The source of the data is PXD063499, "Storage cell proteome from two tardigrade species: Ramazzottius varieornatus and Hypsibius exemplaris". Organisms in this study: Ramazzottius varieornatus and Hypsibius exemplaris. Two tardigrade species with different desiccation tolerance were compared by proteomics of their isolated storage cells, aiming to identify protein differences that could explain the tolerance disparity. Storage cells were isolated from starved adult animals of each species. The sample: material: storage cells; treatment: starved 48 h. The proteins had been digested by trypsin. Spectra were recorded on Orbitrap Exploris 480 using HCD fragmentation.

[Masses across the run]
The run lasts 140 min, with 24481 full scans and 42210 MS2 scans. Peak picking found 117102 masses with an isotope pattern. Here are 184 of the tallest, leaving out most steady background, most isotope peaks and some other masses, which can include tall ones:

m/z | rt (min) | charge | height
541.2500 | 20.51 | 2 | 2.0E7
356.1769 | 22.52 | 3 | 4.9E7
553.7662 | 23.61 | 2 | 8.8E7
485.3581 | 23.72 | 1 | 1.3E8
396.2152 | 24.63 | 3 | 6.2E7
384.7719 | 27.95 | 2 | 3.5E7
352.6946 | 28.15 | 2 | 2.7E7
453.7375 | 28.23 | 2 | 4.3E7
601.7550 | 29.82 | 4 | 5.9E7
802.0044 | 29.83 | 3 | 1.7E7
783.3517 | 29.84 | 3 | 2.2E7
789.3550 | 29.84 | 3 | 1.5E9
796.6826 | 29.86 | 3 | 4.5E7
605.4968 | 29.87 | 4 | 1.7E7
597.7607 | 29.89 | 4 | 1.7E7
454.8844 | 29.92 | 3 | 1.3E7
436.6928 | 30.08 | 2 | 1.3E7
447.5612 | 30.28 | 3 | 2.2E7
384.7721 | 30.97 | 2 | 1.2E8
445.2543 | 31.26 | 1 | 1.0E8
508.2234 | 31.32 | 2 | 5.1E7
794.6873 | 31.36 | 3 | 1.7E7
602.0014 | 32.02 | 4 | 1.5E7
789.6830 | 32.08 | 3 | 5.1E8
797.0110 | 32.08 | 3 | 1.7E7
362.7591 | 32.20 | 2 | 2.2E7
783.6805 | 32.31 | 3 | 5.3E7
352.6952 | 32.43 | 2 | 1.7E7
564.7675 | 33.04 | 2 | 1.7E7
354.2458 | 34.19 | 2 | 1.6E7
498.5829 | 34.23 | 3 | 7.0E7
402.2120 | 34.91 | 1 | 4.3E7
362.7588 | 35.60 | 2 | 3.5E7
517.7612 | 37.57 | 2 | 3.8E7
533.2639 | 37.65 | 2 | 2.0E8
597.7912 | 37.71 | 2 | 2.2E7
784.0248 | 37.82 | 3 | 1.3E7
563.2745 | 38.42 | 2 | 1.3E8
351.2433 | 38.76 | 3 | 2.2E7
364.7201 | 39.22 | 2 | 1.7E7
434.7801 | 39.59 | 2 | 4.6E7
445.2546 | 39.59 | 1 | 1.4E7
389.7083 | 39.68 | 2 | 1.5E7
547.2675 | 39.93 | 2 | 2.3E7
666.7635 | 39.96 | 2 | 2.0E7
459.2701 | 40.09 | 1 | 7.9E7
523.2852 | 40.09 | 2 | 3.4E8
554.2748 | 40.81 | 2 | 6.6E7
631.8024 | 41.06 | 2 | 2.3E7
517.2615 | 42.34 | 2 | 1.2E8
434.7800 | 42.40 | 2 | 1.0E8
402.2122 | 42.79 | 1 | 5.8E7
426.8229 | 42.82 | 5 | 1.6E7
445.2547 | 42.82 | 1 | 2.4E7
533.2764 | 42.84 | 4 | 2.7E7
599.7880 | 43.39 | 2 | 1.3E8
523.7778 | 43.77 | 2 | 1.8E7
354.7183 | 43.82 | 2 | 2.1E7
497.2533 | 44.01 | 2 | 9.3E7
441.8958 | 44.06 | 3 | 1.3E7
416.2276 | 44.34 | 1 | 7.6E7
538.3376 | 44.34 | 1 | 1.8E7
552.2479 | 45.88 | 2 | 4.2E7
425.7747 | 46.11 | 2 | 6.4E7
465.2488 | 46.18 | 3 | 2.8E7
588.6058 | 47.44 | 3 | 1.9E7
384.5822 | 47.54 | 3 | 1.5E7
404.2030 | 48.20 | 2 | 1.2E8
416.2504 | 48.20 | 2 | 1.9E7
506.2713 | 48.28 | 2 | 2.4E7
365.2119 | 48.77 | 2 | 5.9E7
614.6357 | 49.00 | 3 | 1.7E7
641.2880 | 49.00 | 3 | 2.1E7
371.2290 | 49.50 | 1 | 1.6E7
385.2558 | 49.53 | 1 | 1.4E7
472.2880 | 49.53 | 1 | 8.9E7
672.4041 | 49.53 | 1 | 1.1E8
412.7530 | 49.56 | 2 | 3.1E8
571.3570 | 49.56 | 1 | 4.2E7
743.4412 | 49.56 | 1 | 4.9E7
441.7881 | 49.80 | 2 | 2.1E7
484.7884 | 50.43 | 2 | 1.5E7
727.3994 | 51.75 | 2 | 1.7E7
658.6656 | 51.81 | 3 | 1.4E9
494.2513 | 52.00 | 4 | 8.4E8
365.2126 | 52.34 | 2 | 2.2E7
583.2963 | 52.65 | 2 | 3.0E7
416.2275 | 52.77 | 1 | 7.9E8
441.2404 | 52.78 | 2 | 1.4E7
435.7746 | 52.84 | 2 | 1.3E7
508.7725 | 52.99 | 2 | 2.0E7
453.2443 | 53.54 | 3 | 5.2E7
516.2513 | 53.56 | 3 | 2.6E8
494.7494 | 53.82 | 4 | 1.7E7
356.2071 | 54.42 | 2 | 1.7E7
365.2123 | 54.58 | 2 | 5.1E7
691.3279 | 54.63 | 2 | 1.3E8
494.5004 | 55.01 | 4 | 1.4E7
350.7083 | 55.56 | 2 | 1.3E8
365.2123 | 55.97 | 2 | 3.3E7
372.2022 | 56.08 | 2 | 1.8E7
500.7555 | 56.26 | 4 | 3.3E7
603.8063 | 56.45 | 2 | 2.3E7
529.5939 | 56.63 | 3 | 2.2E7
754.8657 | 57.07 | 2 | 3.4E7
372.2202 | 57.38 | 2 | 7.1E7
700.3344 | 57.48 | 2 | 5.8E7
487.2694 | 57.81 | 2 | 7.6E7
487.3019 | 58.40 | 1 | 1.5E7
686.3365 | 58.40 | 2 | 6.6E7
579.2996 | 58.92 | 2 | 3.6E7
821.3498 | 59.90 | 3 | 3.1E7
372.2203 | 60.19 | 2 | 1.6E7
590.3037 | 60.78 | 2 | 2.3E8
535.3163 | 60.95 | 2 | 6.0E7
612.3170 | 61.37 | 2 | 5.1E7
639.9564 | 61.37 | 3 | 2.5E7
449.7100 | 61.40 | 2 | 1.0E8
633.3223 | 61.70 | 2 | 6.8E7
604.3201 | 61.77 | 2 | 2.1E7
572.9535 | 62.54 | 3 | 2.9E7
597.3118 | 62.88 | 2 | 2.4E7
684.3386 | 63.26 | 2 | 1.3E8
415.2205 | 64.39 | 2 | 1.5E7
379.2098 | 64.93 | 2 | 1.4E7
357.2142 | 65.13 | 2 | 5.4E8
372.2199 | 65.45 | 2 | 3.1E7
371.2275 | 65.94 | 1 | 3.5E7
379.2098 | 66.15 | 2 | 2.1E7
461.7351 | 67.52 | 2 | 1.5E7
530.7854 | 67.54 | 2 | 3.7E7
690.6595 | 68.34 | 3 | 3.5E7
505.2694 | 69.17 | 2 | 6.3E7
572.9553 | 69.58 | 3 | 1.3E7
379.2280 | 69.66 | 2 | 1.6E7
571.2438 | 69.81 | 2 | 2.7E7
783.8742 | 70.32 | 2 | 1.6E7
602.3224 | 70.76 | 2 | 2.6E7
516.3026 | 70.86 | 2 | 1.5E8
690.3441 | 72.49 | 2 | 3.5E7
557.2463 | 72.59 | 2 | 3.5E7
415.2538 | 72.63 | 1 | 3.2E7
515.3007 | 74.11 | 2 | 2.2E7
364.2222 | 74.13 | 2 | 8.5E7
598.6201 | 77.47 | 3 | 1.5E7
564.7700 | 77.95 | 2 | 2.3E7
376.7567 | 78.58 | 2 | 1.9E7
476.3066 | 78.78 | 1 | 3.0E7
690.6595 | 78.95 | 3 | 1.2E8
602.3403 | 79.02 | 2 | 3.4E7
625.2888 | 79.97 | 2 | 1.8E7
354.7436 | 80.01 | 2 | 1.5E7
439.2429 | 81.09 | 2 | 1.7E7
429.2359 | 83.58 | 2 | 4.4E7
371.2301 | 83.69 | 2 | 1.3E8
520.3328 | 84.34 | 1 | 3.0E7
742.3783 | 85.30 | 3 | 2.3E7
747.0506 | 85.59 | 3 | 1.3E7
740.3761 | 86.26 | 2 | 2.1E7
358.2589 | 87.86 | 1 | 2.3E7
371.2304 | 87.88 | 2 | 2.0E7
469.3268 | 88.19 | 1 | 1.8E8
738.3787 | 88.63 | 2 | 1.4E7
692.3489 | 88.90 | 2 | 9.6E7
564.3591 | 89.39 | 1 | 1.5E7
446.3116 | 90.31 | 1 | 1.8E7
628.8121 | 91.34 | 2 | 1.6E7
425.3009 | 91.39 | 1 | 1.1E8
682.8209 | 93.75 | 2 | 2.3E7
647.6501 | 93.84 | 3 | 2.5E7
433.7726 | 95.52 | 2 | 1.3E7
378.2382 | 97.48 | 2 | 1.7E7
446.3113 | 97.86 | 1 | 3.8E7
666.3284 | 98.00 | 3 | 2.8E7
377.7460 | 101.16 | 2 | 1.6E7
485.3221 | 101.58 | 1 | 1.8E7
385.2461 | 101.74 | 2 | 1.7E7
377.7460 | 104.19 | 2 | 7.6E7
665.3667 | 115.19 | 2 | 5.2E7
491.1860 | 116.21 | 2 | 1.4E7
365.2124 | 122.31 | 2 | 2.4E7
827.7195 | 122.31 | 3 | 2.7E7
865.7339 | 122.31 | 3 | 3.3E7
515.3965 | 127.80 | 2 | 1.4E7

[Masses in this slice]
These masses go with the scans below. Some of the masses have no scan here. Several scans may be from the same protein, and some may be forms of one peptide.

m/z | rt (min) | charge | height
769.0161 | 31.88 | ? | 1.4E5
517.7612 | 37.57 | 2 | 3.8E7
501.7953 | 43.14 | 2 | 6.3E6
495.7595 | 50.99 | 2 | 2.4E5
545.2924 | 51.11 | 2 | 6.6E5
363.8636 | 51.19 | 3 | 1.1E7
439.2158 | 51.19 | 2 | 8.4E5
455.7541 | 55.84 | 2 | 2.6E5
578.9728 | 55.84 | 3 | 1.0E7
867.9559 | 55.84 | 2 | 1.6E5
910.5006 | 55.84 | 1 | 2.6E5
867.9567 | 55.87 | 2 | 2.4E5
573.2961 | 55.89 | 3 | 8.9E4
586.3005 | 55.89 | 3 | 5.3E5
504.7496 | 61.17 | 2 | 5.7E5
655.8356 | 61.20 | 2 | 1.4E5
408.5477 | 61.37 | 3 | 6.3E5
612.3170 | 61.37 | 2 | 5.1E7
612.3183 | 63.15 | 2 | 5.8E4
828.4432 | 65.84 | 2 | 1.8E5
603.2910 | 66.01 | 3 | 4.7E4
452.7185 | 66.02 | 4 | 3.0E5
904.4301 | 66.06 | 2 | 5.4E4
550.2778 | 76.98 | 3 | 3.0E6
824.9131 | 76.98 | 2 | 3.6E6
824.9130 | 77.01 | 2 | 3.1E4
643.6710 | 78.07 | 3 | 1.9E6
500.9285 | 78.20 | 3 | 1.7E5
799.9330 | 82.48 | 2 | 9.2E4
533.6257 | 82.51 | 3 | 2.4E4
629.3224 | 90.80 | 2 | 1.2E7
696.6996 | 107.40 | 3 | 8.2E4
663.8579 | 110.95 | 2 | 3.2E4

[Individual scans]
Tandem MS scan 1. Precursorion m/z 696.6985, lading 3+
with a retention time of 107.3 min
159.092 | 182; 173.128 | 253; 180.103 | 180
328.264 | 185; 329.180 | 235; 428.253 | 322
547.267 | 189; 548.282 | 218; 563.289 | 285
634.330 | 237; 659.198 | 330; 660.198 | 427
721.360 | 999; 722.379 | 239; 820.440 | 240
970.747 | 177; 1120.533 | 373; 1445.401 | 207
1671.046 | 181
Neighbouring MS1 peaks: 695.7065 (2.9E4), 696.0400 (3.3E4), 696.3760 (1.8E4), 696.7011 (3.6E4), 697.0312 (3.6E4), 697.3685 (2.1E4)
Explained peaks:
159.09 → imm. W
173.13 → a2
180.10 → y3-H2O²⁺
329.18 → b3
428.25 → b4
563.29 → y4
634.33 → y5
721.36 → y6
820.44 → y7
1120.53 → y11
Peptide call: SLQVLINAEGGDAVSAWTTR
Reliability: probable
Alternative assignments: -
Protein: Vitellogenin-6 (BV898_04117, A0A1W0X3L9)

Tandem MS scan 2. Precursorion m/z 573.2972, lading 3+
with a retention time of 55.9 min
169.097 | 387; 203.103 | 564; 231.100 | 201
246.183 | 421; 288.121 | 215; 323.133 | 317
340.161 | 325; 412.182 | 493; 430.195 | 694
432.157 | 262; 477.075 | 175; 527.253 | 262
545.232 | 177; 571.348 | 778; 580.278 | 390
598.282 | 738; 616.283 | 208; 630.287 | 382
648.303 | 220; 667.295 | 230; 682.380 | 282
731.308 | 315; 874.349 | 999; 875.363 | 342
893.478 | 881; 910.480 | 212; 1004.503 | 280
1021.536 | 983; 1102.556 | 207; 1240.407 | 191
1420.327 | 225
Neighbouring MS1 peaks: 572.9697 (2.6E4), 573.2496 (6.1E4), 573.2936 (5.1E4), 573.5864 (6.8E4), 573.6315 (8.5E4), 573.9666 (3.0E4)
Explained peaks:
169.10 → int. AP
203.10 → a2
231.10 → b2
246.18 → y2
288.12 → b3
412.18 → b5-H2O
430.20 → b5
527.25 → b6
571.35 → y5
580.28 → b7-H2O
598.28 → b7
648.30 → int. PN(-17.03)QPID
682.38 → y6-NH3
893.48 → y8
1004.50 → y9-NH3
1021.54 → y9
Peptide call: TEGAAPAVQPN(-17.03)QPIDVK
Reliability: uncertain
Alternative assignments: TEGAAPAVQPNQ(-17.03)PIDVK (outside chance)
Same sequence; the site is what is uncertain.
Protein: Vitellogenin-6 (BV898_04117, A0A1W0X3L9), if the peptide is right

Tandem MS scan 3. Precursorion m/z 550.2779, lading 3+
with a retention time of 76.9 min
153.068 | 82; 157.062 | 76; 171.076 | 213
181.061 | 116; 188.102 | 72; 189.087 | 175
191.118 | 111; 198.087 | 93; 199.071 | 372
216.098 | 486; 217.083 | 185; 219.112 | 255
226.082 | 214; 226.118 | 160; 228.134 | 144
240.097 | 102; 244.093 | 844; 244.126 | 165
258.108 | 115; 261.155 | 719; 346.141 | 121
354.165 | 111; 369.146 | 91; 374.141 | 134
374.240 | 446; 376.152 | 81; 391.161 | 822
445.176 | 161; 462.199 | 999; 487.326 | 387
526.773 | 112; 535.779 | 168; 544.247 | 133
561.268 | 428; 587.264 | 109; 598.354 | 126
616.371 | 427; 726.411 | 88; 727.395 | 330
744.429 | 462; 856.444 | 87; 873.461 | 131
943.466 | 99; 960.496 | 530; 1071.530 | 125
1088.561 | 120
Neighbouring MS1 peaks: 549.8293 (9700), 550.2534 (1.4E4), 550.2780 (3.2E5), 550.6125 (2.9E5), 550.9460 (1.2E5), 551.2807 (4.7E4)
Explained peaks:
189.09 → int. SE-CO
191.12 → int. FA-CO
199.07 → int. SE-H2O
216.10 → a2
217.08 → int. SE
219.11 → int. FA
226.08 → b2-H2O
228.13 → int. VQ
240.10 → int. EQ-H2O
244.09 → b2
244.13 → y2-NH3
258.11 → int. EQ
261.16 → y2
374.14 → b3-NH3
374.24 → y3
391.16 → b3
445.18 → b4-NH3
462.20 → b4
487.33 → y4
535.78 → y9-H2O²⁺
544.25 → b5-NH3
561.27 → b5
598.35 → y5-H2O
616.37 → y5
726.41 → y6-H2O
727.40 → y6-NH3
744.43 → y6
856.44 → y7-NH3
873.46 → y7
943.47 → y8-NH3
960.50 → y8
1071.53 → y9-NH3
1088.56 → y9
Peptide call: NEFAVQSEQELLNK
Reliability: secure
Alternative assignments: -
Protein: Vitellogenin-6 (BV898_04117, A0A1W0X3L9)

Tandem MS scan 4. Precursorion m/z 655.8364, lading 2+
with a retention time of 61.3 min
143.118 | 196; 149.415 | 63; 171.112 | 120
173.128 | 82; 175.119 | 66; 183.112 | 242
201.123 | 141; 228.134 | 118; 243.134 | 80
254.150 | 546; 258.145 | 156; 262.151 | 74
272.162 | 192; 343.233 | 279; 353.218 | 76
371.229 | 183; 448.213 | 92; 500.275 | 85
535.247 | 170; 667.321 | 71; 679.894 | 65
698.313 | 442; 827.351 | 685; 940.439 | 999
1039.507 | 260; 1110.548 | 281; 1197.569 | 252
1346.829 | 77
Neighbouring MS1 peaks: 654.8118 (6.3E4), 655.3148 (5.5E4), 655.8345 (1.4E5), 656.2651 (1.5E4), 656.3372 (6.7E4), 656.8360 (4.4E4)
Explained peaks:
143.12 → int. AV-CO
171.11 → int. AV
173.13 → a2
183.11 → b2-H2O
201.12 → b2
243.13 → int. IE
254.15 → b3-H2O
258.15 → int. SAV
262.15 → y2
272.16 → b3
343.23 → a4
353.22 → b4-H2O
371.23 → b4
448.21 → y4
535.25 → y5
698.31 → y6
827.35 → y7
940.44 → y8
1039.51 → y9
1110.55 → y10
1197.57 → y11
Peptide call: ISAVIEYSADRS
Reliability: secure
Alternative assignments: -
Protein: Vitellogenin-6 (BV898_04117, A0A1W0X3L9)

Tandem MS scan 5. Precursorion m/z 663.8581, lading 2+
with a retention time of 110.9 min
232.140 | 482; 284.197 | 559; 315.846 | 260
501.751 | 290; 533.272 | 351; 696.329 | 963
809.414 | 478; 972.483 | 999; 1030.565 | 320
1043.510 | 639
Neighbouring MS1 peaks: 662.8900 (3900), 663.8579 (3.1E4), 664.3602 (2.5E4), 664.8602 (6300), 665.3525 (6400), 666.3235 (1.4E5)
Explained peaks:
232.14 → y2
284.20 → b3
533.27 → y5
696.33 → y6
809.41 → y7
972.48 → y8
1043.51 → y9
Peptide call: GLLAYLYSVDGR
Reliability: secure
Alternative assignments: -
Protein: Vitellogenin-6 (BV898_04117, A0A1W0X3L9)

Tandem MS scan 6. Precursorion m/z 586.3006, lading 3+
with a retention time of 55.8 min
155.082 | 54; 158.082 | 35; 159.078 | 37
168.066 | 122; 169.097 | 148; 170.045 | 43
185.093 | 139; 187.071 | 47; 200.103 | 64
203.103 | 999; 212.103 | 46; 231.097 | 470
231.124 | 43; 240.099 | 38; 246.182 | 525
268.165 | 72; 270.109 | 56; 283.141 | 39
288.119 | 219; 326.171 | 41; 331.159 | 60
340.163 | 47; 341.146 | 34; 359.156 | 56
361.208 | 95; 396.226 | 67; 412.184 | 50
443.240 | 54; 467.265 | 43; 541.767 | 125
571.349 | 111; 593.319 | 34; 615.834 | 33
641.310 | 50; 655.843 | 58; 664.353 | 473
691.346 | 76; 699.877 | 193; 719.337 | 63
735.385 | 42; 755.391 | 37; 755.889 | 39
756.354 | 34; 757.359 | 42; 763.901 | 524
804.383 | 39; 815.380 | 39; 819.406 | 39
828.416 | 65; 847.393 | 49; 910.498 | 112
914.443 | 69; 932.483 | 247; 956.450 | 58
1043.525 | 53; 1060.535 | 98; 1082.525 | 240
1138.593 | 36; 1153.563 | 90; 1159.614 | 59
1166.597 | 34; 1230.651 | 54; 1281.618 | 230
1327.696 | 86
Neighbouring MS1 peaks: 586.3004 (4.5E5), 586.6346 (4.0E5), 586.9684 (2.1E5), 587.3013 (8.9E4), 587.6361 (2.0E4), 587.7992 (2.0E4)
Explained peaks: -
Peptide call: unknown

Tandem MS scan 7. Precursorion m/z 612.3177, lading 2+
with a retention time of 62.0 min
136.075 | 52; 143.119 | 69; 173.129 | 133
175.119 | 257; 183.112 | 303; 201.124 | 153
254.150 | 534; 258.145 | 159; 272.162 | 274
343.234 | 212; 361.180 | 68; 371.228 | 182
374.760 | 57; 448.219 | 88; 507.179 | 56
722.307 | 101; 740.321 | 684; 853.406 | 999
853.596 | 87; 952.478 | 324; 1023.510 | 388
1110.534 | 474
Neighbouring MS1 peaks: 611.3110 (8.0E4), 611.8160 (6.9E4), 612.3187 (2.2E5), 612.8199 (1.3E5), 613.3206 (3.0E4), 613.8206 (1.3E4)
Against scan 4, this peptide measures about 87.04 Da lighter. The peaks in common include scan 4's b2, b3 and b4. Shifted by that mass: that scan's y2 to 175.12 (y1 here), y4 to 361.18 (y3 here), y5 to 448.22 (y4 here), y7 to 740.32 (y6 here), y8 to 853.41 (y7 here).
Explained peaks:
136.08 → imm. Y
173.13 → a2
175.12 → y1
183.11 → b2-H2O
201.12 → b2
254.15 → b3-H2O
258.15 → int. SAV
272.16 → b3
343.23 → a4
361.18 → y3
371.23 → b4
448.22 → y4
722.31 → y6-H2O
740.32 → y6
853.41 → y7
952.48 → y8
1023.51 → y9
1110.53 → y10
Peptide call: ISAVIEYSADR
Reliability: secure
Alternative assignments: -
Protein: Vitellogenin-6 (BV898_04117, A0A1W0X3L9)

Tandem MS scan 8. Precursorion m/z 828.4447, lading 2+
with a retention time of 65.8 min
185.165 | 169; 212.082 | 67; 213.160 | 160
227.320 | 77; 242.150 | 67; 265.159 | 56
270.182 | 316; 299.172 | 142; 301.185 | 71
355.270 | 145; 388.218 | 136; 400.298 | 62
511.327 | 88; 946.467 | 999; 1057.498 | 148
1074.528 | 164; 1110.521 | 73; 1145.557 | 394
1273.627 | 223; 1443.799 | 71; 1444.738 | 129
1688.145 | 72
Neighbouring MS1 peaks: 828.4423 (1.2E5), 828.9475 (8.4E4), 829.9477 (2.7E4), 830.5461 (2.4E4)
Explained peaks:
185.17 → a2
213.16 → b2
242.15 → int. LQ
270.18 → b3
299.17 → int. GLQ
301.19 → y3
388.22 → y4
511.33 → b5
946.47 → y9
1057.50 → y10-NH3
1074.53 → y10
1145.56 → y11
1273.63 → y12
Peptide call: LVGLQAQPSC(+57.02)TISGPK
Reliability: secure
Alternative assignments: -
Protein: Vitellogenin-6 (BV898_04117, A0A1W0X3L9)

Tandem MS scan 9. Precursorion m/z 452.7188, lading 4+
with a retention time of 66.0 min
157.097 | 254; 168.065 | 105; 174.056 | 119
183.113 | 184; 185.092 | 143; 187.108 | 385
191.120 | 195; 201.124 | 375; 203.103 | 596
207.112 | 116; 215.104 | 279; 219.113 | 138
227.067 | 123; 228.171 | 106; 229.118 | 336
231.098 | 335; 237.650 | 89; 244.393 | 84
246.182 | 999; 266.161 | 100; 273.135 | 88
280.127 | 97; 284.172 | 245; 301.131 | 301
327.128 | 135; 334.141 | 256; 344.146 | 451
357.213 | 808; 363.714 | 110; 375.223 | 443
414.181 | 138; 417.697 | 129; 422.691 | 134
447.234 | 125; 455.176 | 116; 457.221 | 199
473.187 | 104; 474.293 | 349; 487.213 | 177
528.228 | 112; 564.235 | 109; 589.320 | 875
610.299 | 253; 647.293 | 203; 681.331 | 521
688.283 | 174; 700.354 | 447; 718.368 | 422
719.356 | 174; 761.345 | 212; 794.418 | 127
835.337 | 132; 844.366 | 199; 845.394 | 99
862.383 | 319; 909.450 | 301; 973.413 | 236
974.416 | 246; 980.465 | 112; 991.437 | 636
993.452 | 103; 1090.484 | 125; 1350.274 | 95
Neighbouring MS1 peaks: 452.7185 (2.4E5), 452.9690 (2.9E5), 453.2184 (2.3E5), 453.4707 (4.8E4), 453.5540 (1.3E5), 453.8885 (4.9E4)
Explained peaks:
157.10 → b2
187.11 → int. DV-CO
201.12 → int. EV-CO
203.10 → int. TE-CO
215.10 → int. DV
228.17 → y2-H2O
229.12 → int. EV
231.10 → int. TE
237.65 → y4²⁺
246.18 → y2
273.14 → int. YH-CO
301.13 → int. YH
344.15 → int. VED
357.21 → y3-H2O
375.22 → y3
422.69 → b7-H2O²⁺
457.22 → b4
473.19 → int. EVED
474.29 → y4
487.21 → b8-H2O²⁺
589.32 → y5
647.29 → b5
700.35 → y6-H2O
718.37 → y6
761.35 → b6
844.37 → b7-H2O
862.38 → b7
973.41 → b8-H2O
974.42 → b8-NH3
991.44 → b8
1090.48 → b9
Peptide call: GVYHW(+3.99)NTEVEDVEVK
Reliability: probable
Alternative assignments: -
Protein: Vitellogenin-6 (BV898_04117, A0A1W0X3L9)

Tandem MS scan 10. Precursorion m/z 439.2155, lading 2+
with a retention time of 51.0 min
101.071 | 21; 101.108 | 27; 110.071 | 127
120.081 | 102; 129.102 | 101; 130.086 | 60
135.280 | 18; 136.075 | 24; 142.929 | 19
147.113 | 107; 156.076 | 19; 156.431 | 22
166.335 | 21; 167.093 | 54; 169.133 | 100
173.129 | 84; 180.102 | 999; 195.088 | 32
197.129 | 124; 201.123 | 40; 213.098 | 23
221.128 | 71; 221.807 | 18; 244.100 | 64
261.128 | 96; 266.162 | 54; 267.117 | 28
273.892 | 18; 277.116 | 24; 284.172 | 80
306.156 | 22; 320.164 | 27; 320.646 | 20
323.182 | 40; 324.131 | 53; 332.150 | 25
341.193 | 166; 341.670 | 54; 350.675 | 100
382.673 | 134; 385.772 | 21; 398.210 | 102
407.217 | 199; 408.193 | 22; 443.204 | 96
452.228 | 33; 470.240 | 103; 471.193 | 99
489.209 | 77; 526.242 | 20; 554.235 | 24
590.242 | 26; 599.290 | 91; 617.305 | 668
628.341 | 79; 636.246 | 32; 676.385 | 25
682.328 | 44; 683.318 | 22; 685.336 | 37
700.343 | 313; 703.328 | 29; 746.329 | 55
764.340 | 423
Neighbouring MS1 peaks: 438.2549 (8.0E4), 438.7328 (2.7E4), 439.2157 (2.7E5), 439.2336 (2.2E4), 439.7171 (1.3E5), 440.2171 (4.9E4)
Explained peaks:
101.11 → imm. K
110.07 → imm. H
120.08 → imm. F
129.10 → y1-H2O
130.09 → y1-NH3
147.11 → y1
197.13 → b2-CH4SO
261.13 → b2
266.16 → y2-H2O
284.17 → y2
323.18 → y3-H2O
324.13 → int. EGH
341.19 → y3
350.68 → y6-CH4SO²⁺
382.67 → y6²⁺
407.22 → precursor-CH4SO²⁺
408.19 → b3
452.23 → y4-H2O
470.24 → y4
599.29 → y5-H2O
617.31 → y5
700.34 → y6-CH4SO
746.33 → y6-H2O
764.34 → y6
Peptide call: IM(+15.99)FEGHK
Reliability: secure
Alternative assignments: -
Protein: Vitellogenin-6 (BV898_04117, A0A1W0X3L9)

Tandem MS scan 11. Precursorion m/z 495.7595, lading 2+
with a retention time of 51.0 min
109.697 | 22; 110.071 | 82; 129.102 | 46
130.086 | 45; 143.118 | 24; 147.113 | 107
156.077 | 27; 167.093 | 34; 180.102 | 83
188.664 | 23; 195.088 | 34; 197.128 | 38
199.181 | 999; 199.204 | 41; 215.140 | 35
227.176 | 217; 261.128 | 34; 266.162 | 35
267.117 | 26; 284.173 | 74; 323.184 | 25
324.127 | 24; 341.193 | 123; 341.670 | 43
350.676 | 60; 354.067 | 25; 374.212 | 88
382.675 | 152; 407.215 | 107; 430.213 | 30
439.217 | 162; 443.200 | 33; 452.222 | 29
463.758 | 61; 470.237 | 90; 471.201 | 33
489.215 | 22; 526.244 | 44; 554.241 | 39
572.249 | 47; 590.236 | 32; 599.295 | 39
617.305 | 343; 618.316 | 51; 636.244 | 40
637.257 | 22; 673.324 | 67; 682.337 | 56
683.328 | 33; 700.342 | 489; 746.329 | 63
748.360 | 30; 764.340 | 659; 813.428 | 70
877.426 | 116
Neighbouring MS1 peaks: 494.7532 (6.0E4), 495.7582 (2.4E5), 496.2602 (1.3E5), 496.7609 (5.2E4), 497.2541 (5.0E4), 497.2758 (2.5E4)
Against scan 10, the neutral mass is about 113.09 Da heavier. Recurring here: that scan's y1, y2, y3, y4, y5, y6 and y6²⁺. Shifted by that mass: that scan's b2 to 374.21 (b3 here).
Explained peaks:
110.07 → imm. H
129.10 → y1-H2O
130.09 → y1-NH3
147.11 → y1
167.09 → int. GH-CO
195.09 → int. GH
199.18 → a2
227.18 → b2
261.13 → int. IM(+15.99)
266.16 → y2-H2O
284.17 → y2
323.18 → y3-H2O
341.19 → y3
350.68 → y6-CH4SO²⁺
374.21 → b3
382.68 → y6²⁺
407.22 → y7-CH4SO²⁺
430.21 → y7-H2O²⁺
439.22 → y7²⁺
452.22 → y4-H2O
463.76 → precursor-CH4SO²⁺
470.24 → y4
471.20 → int. FEGH
599.30 → y5-H2O
617.31 → y5
700.34 → y6-CH4SO
746.33 → y6-H2O
764.34 → y6
813.43 → y7-CH4SO
877.43 → y7
Peptide call: LIM(+15.99)FEGHK
Reliability: secure
Alternative assignments: -
Protein: Vitellogenin-6 (BV898_04117, A0A1W0X3L9)

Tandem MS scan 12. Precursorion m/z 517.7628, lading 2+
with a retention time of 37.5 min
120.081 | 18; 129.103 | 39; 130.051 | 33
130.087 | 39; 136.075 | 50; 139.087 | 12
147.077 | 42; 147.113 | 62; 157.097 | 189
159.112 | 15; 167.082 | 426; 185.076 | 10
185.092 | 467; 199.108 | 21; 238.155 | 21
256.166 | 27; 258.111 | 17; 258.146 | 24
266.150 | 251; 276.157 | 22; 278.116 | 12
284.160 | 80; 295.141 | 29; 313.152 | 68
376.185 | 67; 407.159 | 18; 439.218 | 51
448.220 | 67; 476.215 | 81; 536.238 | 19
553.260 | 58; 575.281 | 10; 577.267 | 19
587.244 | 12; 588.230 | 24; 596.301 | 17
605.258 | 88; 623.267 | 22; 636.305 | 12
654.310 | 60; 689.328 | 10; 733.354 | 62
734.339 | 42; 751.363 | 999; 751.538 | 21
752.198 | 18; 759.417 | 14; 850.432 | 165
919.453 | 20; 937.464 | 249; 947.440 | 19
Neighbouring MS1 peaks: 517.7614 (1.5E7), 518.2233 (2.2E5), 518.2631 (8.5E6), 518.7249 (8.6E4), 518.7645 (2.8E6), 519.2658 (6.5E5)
Explained peaks:
129.10 → y1-H2O
130.09 → y1-NH3
136.08 → imm. Y
147.11 → y1
157.10 → a2
167.08 → b2-H2O
185.09 → b2
199.11 → int. PT
256.17 → a3
258.15 → y2-H2O
266.15 → b3-H2O
276.16 → y2
278.12 → int. NY
284.16 → b3
295.14 → int. PTN-H2O
313.15 → int. PTN
376.19 → y6²⁺
407.16 → int. NYE
439.22 → y3
476.22 → int. PTNY
536.24 → y4-NH3
553.26 → y4
596.30 → b6
605.26 → int. PTNYE
636.31 → y5-H2O
654.31 → y5
733.35 → y6-H2O
734.34 → y6-NH3
751.36 → y6
850.43 → y7
919.45 → y8-H2O
937.46 → y8
Peptide call: PSVPTNYEK
Reliability: secure
Alternative assignments: -
Protein: Vitellogenin-6 (BV898_04117, A0A1W0X3L9)

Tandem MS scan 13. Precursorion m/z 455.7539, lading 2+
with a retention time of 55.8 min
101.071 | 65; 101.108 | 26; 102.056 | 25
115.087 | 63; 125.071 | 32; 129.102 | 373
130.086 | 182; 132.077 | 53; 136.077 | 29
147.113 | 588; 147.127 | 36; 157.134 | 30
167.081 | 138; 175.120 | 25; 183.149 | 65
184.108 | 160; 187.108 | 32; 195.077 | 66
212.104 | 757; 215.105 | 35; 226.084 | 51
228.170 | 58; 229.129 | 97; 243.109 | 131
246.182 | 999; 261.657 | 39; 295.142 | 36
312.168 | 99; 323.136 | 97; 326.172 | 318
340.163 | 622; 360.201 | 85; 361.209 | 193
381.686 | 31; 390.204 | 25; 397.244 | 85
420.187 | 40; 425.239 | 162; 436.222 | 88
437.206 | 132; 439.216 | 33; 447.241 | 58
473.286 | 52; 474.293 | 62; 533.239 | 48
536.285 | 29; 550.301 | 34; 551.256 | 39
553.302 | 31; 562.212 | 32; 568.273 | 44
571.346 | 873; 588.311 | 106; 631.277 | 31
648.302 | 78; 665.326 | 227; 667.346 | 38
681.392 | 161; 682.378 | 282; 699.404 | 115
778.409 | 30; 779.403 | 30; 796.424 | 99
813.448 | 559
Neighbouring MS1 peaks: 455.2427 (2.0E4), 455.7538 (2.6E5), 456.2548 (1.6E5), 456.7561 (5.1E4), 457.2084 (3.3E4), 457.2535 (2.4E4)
Explained peaks:
101.07 → imm. Q
101.11 → imm. K
129.10 → y1-H2O
130.09 → y1-NH3
147.11 → y1
184.11 → a2
187.11 → int. DV-CO
195.08 → b2-NH3
212.10 → b2
215.11 → int. DV
228.17 → y2-H2O
243.11 → int. NQ
246.18 → y2
312.17 → a3
323.14 → b3-NH3
326.17 → int. PID
340.16 → b3
361.21 → y3
420.19 → b4-NH3
425.24 → int. PIDV
447.24 → precursor-NH3²⁺
474.29 → y4
550.30 → b5
571.35 → y5
648.30 → b6-NH3
665.33 → b6
681.39 → y6-H2O
682.38 → y6-NH3
699.40 → y6
796.42 → y7-NH3
813.45 → y7
Peptide call: PNQPIDVK
Reliability: secure
Alternative assignments: -
Protein: Vitellogenin-6 (BV898_04117, A0A1W0X3L9)

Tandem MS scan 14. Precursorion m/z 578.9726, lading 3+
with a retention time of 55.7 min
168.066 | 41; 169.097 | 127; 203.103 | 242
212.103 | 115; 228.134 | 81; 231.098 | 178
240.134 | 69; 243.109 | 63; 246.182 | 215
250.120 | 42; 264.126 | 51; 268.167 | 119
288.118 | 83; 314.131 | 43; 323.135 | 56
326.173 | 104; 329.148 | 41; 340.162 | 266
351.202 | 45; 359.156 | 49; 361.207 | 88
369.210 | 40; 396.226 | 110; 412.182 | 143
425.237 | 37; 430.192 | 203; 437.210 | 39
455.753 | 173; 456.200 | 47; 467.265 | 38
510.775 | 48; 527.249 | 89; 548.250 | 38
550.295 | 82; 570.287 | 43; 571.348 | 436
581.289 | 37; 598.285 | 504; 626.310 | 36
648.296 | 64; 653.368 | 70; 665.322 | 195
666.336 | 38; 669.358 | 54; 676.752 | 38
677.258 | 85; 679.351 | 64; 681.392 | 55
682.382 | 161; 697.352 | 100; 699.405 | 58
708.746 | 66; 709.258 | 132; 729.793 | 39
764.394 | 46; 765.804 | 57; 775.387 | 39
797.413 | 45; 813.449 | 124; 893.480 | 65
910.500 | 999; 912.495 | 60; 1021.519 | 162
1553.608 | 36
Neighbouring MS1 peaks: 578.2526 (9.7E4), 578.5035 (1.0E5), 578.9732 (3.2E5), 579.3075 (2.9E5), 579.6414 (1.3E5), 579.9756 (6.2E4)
Relative to scan 13, this peptide measures about 824.40 Da heavier. The two peak together, so the shorter may have broken off the longer in the ion source. Shared peaks include scan 13's y2, y3, y5, y6 and y7.
Explained peaks:
169.10 → int. AP
203.10 → a2
212.10 → int. PN
228.13 → int. VQ
231.10 → b2
240.13 → int. AAP
243.11 → int. NQ
246.18 → y2
268.17 → int. PAV
288.12 → b3
326.17 → int. PID
329.15 → int. EGAA
340.16 → int. QPN
359.16 → b4
361.21 → y3
396.23 → int. PAVQ
412.18 → b5-H2O
425.24 → int. PIDV
430.19 → b5
455.75 → y8²⁺
510.78 → y9-H2O²⁺
527.25 → b6
570.29 → a7
571.35 → y5
598.29 → b7
653.37 → y12²⁺
665.32 → int. PNQPID
669.36 → a8
679.35 → b8-H2O
681.39 → y6-H2O
682.38 → y6-NH3
697.35 → b8
699.41 → y6
813.45 → y7
893.48 → y8-NH3
910.50 → y8
1021.52 → y9-NH3
Peptide call: TEGAAPAVQPNQPIDVK
Reliability: secure
Alternative assignments: -
Protein: Vitellogenin-6 (BV898_04117, A0A1W0X3L9)

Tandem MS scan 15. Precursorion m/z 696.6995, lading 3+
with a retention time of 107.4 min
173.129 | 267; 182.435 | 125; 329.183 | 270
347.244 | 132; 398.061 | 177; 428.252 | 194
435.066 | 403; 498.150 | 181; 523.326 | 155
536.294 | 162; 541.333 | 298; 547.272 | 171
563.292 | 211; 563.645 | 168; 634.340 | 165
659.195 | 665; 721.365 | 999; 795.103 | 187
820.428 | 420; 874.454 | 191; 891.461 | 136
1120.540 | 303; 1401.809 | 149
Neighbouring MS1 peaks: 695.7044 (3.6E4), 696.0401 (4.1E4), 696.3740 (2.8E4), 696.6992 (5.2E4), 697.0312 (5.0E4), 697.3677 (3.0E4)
Same precursor as scan 1 and at about the same time. Shared peaks include scan 1's b3, b4, y4, y5, y6, y7 and y11.
Explained peaks:
173.13 → a2
329.18 → b3
428.25 → b4
523.33 → b5-H2O
541.33 → b5
563.29 → y4
634.34 → y5
721.37 → y6
820.43 → y7
874.45 → y8-NH3
891.46 → y8
1120.54 → y11
Peptide call: SLQVLINAEGGDAVSAWTTR
Reliability: probable
Alternative assignments: -
Protein: Vitellogenin-6 (BV898_04117, A0A1W0X3L9)

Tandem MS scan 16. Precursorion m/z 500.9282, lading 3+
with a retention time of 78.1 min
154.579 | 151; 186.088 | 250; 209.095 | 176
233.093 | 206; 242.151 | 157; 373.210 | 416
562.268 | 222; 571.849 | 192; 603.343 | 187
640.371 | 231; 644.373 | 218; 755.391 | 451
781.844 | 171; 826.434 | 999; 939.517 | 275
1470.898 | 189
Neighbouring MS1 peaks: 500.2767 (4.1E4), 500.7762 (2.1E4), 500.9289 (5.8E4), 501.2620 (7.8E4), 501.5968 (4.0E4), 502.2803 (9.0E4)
Explained peaks:
186.09 → int. GQ
373.21 → y3
562.27 → b5
640.37 → y6
755.39 → y7
826.43 → y8
939.52 → y9
Peptide call: YNGQVLADALT(-18.01)PEK
Reliability: outside chance
Alternative assignments: -
Protein: Vitellogenin-6 (BV898_04117, A0A1W0X3L9), if the peptide is right

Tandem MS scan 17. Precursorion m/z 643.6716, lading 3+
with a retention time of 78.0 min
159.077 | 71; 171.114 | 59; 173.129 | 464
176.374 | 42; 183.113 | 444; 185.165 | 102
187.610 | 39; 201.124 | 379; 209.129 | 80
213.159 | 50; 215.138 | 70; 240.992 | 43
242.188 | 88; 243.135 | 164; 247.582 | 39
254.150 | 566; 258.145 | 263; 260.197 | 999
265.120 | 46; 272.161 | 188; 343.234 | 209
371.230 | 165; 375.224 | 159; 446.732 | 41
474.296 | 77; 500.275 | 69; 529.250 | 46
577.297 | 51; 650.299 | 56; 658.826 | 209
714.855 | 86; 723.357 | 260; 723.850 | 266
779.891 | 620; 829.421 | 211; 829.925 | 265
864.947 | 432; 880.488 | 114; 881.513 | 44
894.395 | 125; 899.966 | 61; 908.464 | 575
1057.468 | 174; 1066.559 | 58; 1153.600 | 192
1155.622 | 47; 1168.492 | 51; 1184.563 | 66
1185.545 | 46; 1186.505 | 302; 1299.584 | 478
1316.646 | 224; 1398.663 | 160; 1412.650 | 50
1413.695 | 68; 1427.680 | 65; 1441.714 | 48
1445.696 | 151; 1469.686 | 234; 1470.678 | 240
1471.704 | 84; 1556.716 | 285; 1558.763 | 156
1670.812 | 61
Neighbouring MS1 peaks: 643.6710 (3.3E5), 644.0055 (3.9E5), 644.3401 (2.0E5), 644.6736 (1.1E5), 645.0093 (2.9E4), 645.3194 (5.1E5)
Compared with scan 4, the neutral mass is about 618.33 Da heavier. Shared peaks include scan 4's b2, b3 and b4. Moved by the same mass: scan 4's y2 to 880.49 (y7 here), y4 to 1066.56 (y9 here), y5 to 1153.60 (y10 here), y6 to 1316.65 (y11 here), y7 to 1445.70 (y12 here).
Explained peaks:
159.08 → int. SA
171.11 → int. AV
173.13 → a2
183.11 → b2-H2O
185.17 → int. VI-CO
201.12 → b2
213.16 → int. VI
215.14 → int. IE-CO
242.19 → y2-H2O
243.14 → int. IE
254.15 → b3-H2O
258.15 → int. SAV
260.20 → y2
272.16 → b3
343.23 → a4
371.23 → b4
375.22 → y3
474.30 → y4
577.30 → y10²⁺
658.83 → y11²⁺
723.36 → y12²⁺
779.89 → y13²⁺
829.42 → y14²⁺
829.93 → y14²⁺ 13C
864.95 → y15²⁺
880.49 → y7
908.46 → y16²⁺
1066.56 → y9
1153.60 → y10
1316.65 → y11
1427.68 → y12-H2O
1445.70 → y12
1558.76 → y13
Peptide call: ISAVIEYSADRSYVDIK
Reliability: secure
Alternative assignments: -
Protein: Vitellogenin-6 (BV898_04117, A0A1W0X3L9)

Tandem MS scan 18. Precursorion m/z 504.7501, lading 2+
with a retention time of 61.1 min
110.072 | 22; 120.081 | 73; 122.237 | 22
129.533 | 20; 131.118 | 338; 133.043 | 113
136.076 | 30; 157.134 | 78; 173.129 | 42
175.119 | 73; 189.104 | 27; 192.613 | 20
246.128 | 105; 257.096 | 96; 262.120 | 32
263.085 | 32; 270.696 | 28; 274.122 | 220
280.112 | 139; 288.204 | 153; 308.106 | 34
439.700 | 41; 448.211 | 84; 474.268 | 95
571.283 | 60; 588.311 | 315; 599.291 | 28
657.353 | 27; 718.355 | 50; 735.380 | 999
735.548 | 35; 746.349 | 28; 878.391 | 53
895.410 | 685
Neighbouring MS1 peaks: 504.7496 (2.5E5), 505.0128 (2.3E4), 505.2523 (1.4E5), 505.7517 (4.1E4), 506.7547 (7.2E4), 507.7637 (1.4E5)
Explained peaks:
120.08 → imm. F
133.04 → imm. C(cam)
175.12 → y1
246.13 → a2
262.12 → int. FN
274.12 → b2
280.11 → int. C(+57.02)F-CO
288.20 → y2
308.11 → int. C(+57.02)F
439.70 → y7-NH3²⁺
448.21 → y7²⁺
474.27 → y4
571.28 → y5-NH3
588.31 → y5
718.36 → y6-NH3
735.38 → y6
878.39 → y7-NH3
895.41 → y7
Peptide call: IC(+57.02)FNGELR
Reliability: secure
Alternative assignments: -
Protein: Vitellogenin-6 (BV898_04117, A0A1W0X3L9)

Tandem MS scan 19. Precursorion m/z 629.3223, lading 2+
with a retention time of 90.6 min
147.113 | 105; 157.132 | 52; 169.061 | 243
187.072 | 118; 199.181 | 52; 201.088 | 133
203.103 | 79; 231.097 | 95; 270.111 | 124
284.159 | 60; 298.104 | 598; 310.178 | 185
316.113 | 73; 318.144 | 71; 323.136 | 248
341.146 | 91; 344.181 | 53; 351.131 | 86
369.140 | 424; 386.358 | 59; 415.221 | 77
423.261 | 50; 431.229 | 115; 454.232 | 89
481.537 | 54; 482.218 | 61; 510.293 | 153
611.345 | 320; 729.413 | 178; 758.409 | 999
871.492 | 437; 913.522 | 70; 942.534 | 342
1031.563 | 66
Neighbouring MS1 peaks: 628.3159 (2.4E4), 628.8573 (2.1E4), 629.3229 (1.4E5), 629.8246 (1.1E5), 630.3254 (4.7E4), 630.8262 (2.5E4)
Explained peaks:
147.11 → y1
169.06 → b2-H2O
187.07 → b2
201.09 → int. EA
298.10 → b3-H2O
310.18 → y2
316.11 → b3
369.14 → b4-H2O
423.26 → y3
482.22 → b5-H2O
510.29 → y4
611.35 → y5
758.41 → y6
871.49 → y7
942.53 → y8
Peptide call: EGEALFTSLYK
Reliability: secure
Alternative assignments: -
Protein: Vitellogenin-6 (BV898_04117, A0A1W0X3L9)

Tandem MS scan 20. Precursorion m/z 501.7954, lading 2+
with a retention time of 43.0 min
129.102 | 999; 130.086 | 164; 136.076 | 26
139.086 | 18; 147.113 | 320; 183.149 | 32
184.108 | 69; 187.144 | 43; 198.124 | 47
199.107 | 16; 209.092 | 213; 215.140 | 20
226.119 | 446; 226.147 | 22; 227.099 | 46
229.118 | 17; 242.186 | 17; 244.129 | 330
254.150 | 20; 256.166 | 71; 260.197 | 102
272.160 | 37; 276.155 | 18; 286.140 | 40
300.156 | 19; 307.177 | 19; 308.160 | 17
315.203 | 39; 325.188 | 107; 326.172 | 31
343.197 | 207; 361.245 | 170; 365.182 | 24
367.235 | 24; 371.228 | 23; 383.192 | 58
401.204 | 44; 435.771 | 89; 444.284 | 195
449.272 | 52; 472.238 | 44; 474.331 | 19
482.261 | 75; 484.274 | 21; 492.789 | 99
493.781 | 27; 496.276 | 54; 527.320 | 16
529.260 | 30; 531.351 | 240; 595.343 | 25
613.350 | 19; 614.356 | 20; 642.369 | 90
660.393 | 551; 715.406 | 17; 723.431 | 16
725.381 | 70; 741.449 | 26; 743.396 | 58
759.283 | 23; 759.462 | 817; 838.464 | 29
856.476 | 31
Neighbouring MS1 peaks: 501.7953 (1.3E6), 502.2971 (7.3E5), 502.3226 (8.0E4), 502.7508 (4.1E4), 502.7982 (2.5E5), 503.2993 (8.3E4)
Explained peaks:
129.10 → y1-H2O
130.09 → y1-NH3
147.11 → y1
187.14 → int. IT-CO
215.14 → int. IT
226.12 → b2-H2O
227.10 → b2-NH3
229.12 → int. VE
242.19 → y2-H2O
244.13 → b2
254.15 → int. GIT-H2O
260.20 → y2
272.16 → int. GIT
286.14 → int. VEG
300.16 → int. EGI
315.20 → a3
325.19 → b3-H2O
326.17 → b3-NH3
343.20 → b3
361.25 → y3
371.23 → y7-H2O²⁺
401.20 → int. EGIT
435.77 → y8-NH3²⁺
444.28 → y8²⁺
472.24 → b4
474.33 → y4
492.79 → precursor-H2O²⁺
529.26 → b5
531.35 → y5
660.39 → y6
725.38 → b7-H2O
741.45 → y7-H2O
743.40 → b7
759.46 → y7
838.46 → b8-H2O
856.48 → b8
Peptide call: DKVEGITIK
Reliability: secure
Alternative assignments: -
Protein: Vitellogenin-6 (BV898_04117, A0A1W0X3L9)

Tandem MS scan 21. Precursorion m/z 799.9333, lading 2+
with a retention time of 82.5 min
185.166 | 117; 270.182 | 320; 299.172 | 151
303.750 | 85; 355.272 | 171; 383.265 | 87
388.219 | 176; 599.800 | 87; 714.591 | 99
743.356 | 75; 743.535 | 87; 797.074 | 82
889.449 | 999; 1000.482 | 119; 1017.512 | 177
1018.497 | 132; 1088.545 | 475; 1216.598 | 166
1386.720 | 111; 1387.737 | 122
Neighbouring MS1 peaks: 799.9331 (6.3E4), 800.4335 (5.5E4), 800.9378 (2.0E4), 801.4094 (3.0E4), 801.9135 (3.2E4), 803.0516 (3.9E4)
Compared with scan 8, the neutral mass is about 57.02 Da lighter. Recurring here: that scan's b3 and y4. Shifted by that mass: scan 8's y9 to 889.45, y10 to 1017.51, y11 to 1088.55, y12 to 1216.60.
Explained peaks:
185.17 → a2
270.18 → b3
299.17 → int. GLQ
355.27 → a4
383.27 → b4
388.22 → y4
599.80 → y12-H2O²⁺
889.45 → y9
1000.48 → y10-NH3
1017.51 → y10
1088.55 → y11
1216.60 → y12
1386.72 → y14
Peptide call: LVGLQAQPSCTISGPK
Reliability: probable
Alternative assignments: -
Protein: Vitellogenin-6 (BV898_04117, A0A1W0X3L9)

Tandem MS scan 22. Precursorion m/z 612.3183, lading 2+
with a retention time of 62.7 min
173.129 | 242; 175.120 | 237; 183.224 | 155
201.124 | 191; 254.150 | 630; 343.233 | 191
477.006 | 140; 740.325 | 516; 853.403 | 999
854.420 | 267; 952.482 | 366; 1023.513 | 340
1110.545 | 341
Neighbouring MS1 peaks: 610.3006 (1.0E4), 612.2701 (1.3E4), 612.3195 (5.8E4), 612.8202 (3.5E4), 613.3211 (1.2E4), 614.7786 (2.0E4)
The same precursor as scan 7. Shared peaks include scan 7's b2, y1, y6, y7, y8, y9 and y10.
Explained peaks:
173.13 → a2
175.12 → y1
201.12 → b2
254.15 → b3-H2O
740.33 → y6
853.40 → y7
952.48 → y8
1023.51 → y9
1110.55 → y10
Peptide call: ISAVIEYSADR
Reliability: secure
Alternative assignments: -
Protein: Vitellogenin-6 (BV898_04117, A0A1W0X3L9)

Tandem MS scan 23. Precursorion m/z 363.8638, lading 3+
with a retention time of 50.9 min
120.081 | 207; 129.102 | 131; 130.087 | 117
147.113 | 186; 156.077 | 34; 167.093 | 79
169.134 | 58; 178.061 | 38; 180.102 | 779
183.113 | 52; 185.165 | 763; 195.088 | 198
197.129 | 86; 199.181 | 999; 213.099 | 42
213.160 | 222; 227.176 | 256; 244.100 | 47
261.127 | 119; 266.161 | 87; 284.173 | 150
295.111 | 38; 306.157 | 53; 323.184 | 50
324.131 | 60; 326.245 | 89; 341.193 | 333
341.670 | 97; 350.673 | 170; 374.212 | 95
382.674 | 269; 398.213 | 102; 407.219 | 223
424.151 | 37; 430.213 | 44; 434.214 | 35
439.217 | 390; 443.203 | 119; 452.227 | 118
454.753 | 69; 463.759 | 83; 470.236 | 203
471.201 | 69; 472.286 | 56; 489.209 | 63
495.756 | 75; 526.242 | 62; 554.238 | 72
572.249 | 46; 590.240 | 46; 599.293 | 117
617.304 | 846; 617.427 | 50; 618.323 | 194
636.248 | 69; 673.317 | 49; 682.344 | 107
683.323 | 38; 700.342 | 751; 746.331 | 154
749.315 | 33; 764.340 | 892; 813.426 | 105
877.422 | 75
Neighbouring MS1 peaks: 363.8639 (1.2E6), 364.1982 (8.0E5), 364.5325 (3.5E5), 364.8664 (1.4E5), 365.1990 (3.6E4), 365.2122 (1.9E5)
Relative to scan 11, this peptide measures about 99.07 Da heavier. The peaks in common include that scan's y2, y3, y4, y5, y6, y6²⁺, y7 and y7²⁺. Shifted by that mass: that scan's b2 to 326.25 (b3 here).
Explained peaks:
120.08 → imm. F
129.10 → y1-H2O
130.09 → y1-NH3
147.11 → y1
167.09 → int. GH-CO
185.17 → a2
195.09 → int. GH
199.18 → int. LI-CO
213.16 → b2
227.18 → int. LI
261.13 → int. IM(+15.99)
266.16 → y2-H2O
284.17 → y2
295.11 → int. M(+15.99)F
323.18 → y3-H2O
324.13 → int. EGH
326.25 → b3
341.19 → y3
350.67 → y6-CH4SO²⁺
374.21 → int. LIM(+15.99)
382.67 → y6²⁺
407.22 → y7-CH4SO²⁺
424.15 → int. M(+15.99)FE
430.21 → y7-H2O²⁺
439.22 → y7²⁺
452.23 → y4-H2O
463.76 → y8-CH4SO²⁺
470.24 → y4
471.20 → int. FEGH
495.76 → y8²⁺
599.29 → y5-H2O
617.30 → y5
700.34 → y6-CH4SO
746.33 → y6-H2O
764.34 → y6
813.43 → y7-CH4SO
877.42 → y7
Peptide call: VLIM(+15.99)FEGHK
Reliability: secure
Alternative assignments: -
Protein: Vitellogenin-6 (BV898_04117, A0A1W0X3L9)

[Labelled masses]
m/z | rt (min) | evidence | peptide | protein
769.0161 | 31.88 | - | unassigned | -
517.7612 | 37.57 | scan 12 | PSVPTNYEK | Vitellogenin-6 (A0A1W0X3L9)
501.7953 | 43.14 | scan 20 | DKVEGITIK | Vitellogenin-6 (A0A1W0X3L9)
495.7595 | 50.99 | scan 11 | LIM(+15.99)FEGHK | Vitellogenin-6 (A0A1W0X3L9)
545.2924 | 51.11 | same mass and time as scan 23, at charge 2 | VLIM(+15.99)FEGHK | Vitellogenin-6 (A0A1W0X3L9)
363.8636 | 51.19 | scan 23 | VLIM(+15.99)FEGHK | Vitellogenin-6 (A0A1W0X3L9)
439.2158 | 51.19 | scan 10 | IM(+15.99)FEGHK | Vitellogenin-6 (A0A1W0X3L9)
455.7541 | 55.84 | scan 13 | PNQPIDVK | Vitellogenin-6 (A0A1W0X3L9)
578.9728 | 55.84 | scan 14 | TEGAAPAVQPNQPIDVK | Vitellogenin-6 (A0A1W0X3L9)
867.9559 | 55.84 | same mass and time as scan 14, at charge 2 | TEGAAPAVQPNQPIDVK | Vitellogenin-6 (A0A1W0X3L9)
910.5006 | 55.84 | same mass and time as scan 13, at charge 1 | PNQPIDVK | Vitellogenin-6 (A0A1W0X3L9)
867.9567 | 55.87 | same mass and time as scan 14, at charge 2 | TEGAAPAVQPNQPIDVK | Vitellogenin-6 (A0A1W0X3L9)
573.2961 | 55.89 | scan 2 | TEGAAPAVQPN(-17.03)QPIDVK (uncertain) | Vitellogenin-6 (A0A1W0X3L9), if the peptide is right
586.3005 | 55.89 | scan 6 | unassigned | -
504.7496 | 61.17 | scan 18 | IC(+57.02)FNGELR | Vitellogenin-6 (A0A1W0X3L9)
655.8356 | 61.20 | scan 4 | ISAVIEYSADRS | Vitellogenin-6 (A0A1W0X3L9)
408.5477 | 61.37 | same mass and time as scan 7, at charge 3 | ISAVIEYSADR | Vitellogenin-6 (A0A1W0X3L9)
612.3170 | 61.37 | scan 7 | ISAVIEYSADR | Vitellogenin-6 (A0A1W0X3L9)
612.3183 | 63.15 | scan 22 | ISAVIEYSADR | Vitellogenin-6 (A0A1W0X3L9)
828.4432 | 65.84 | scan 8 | LVGLQAQPSC(+57.02)TISGPK | Vitellogenin-6 (A0A1W0X3L9)
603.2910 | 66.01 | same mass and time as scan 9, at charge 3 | GVYHW(+3.99)NTEVEDVEVK | Vitellogenin-6 (A0A1W0X3L9)
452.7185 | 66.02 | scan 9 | GVYHW(+3.99)NTEVEDVEVK | Vitellogenin-6 (A0A1W0X3L9)
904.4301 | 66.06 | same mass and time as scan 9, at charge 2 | GVYHW(+3.99)NTEVEDVEVK | Vitellogenin-6 (A0A1W0X3L9)
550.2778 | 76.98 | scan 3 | NEFAVQSEQELLNK | Vitellogenin-6 (A0A1W0X3L9)
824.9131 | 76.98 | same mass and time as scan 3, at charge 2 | NEFAVQSEQELLNK | Vitellogenin-6 (A0A1W0X3L9)
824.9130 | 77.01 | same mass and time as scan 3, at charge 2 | NEFAVQSEQELLNK | Vitellogenin-6 (A0A1W0X3L9)
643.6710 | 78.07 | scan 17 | ISAVIEYSADRSYVDIK | Vitellogenin-6 (A0A1W0X3L9)
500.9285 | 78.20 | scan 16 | YNGQVLADALT(-18.01)PEK (only a guess) | Vitellogenin-6 (A0A1W0X3L9), if the peptide is right
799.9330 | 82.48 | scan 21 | LVGLQAQPSCTISGPK | Vitellogenin-6 (A0A1W0X3L9)
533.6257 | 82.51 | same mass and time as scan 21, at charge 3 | LVGLQAQPSCTISGPK | Vitellogenin-6 (A0A1W0X3L9)
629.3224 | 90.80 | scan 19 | EGEALFTSLYK | Vitellogenin-6 (A0A1W0X3L9)
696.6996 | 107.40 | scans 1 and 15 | SLQVLINAEGGDAVSAWTTR | Vitellogenin-6 (A0A1W0X3L9)
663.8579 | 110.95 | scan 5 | GLLAYLYSVDGR | Vitellogenin-6 (A0A1W0X3L9)

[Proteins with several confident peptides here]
- Scans 1, 3, 4, 5, 7, 8, 9, 10, 11, 12, 13, 14, 15, 17, 18, 19, 20, 21, 22 and 23: 17 peptides of Vitellogenin-6 (BV898_04117, A0A1W0X3L9). These scans cover residues 1278-1291, 1294-1302, 1307-1315, 1322-1353, 1372-1379, 1455-1465, 1520-1534, 1540-1556, 1589-1604, 1650-1658 and 1665-1681 of its 1824 residues. Scans 2 and 16 may belong here too.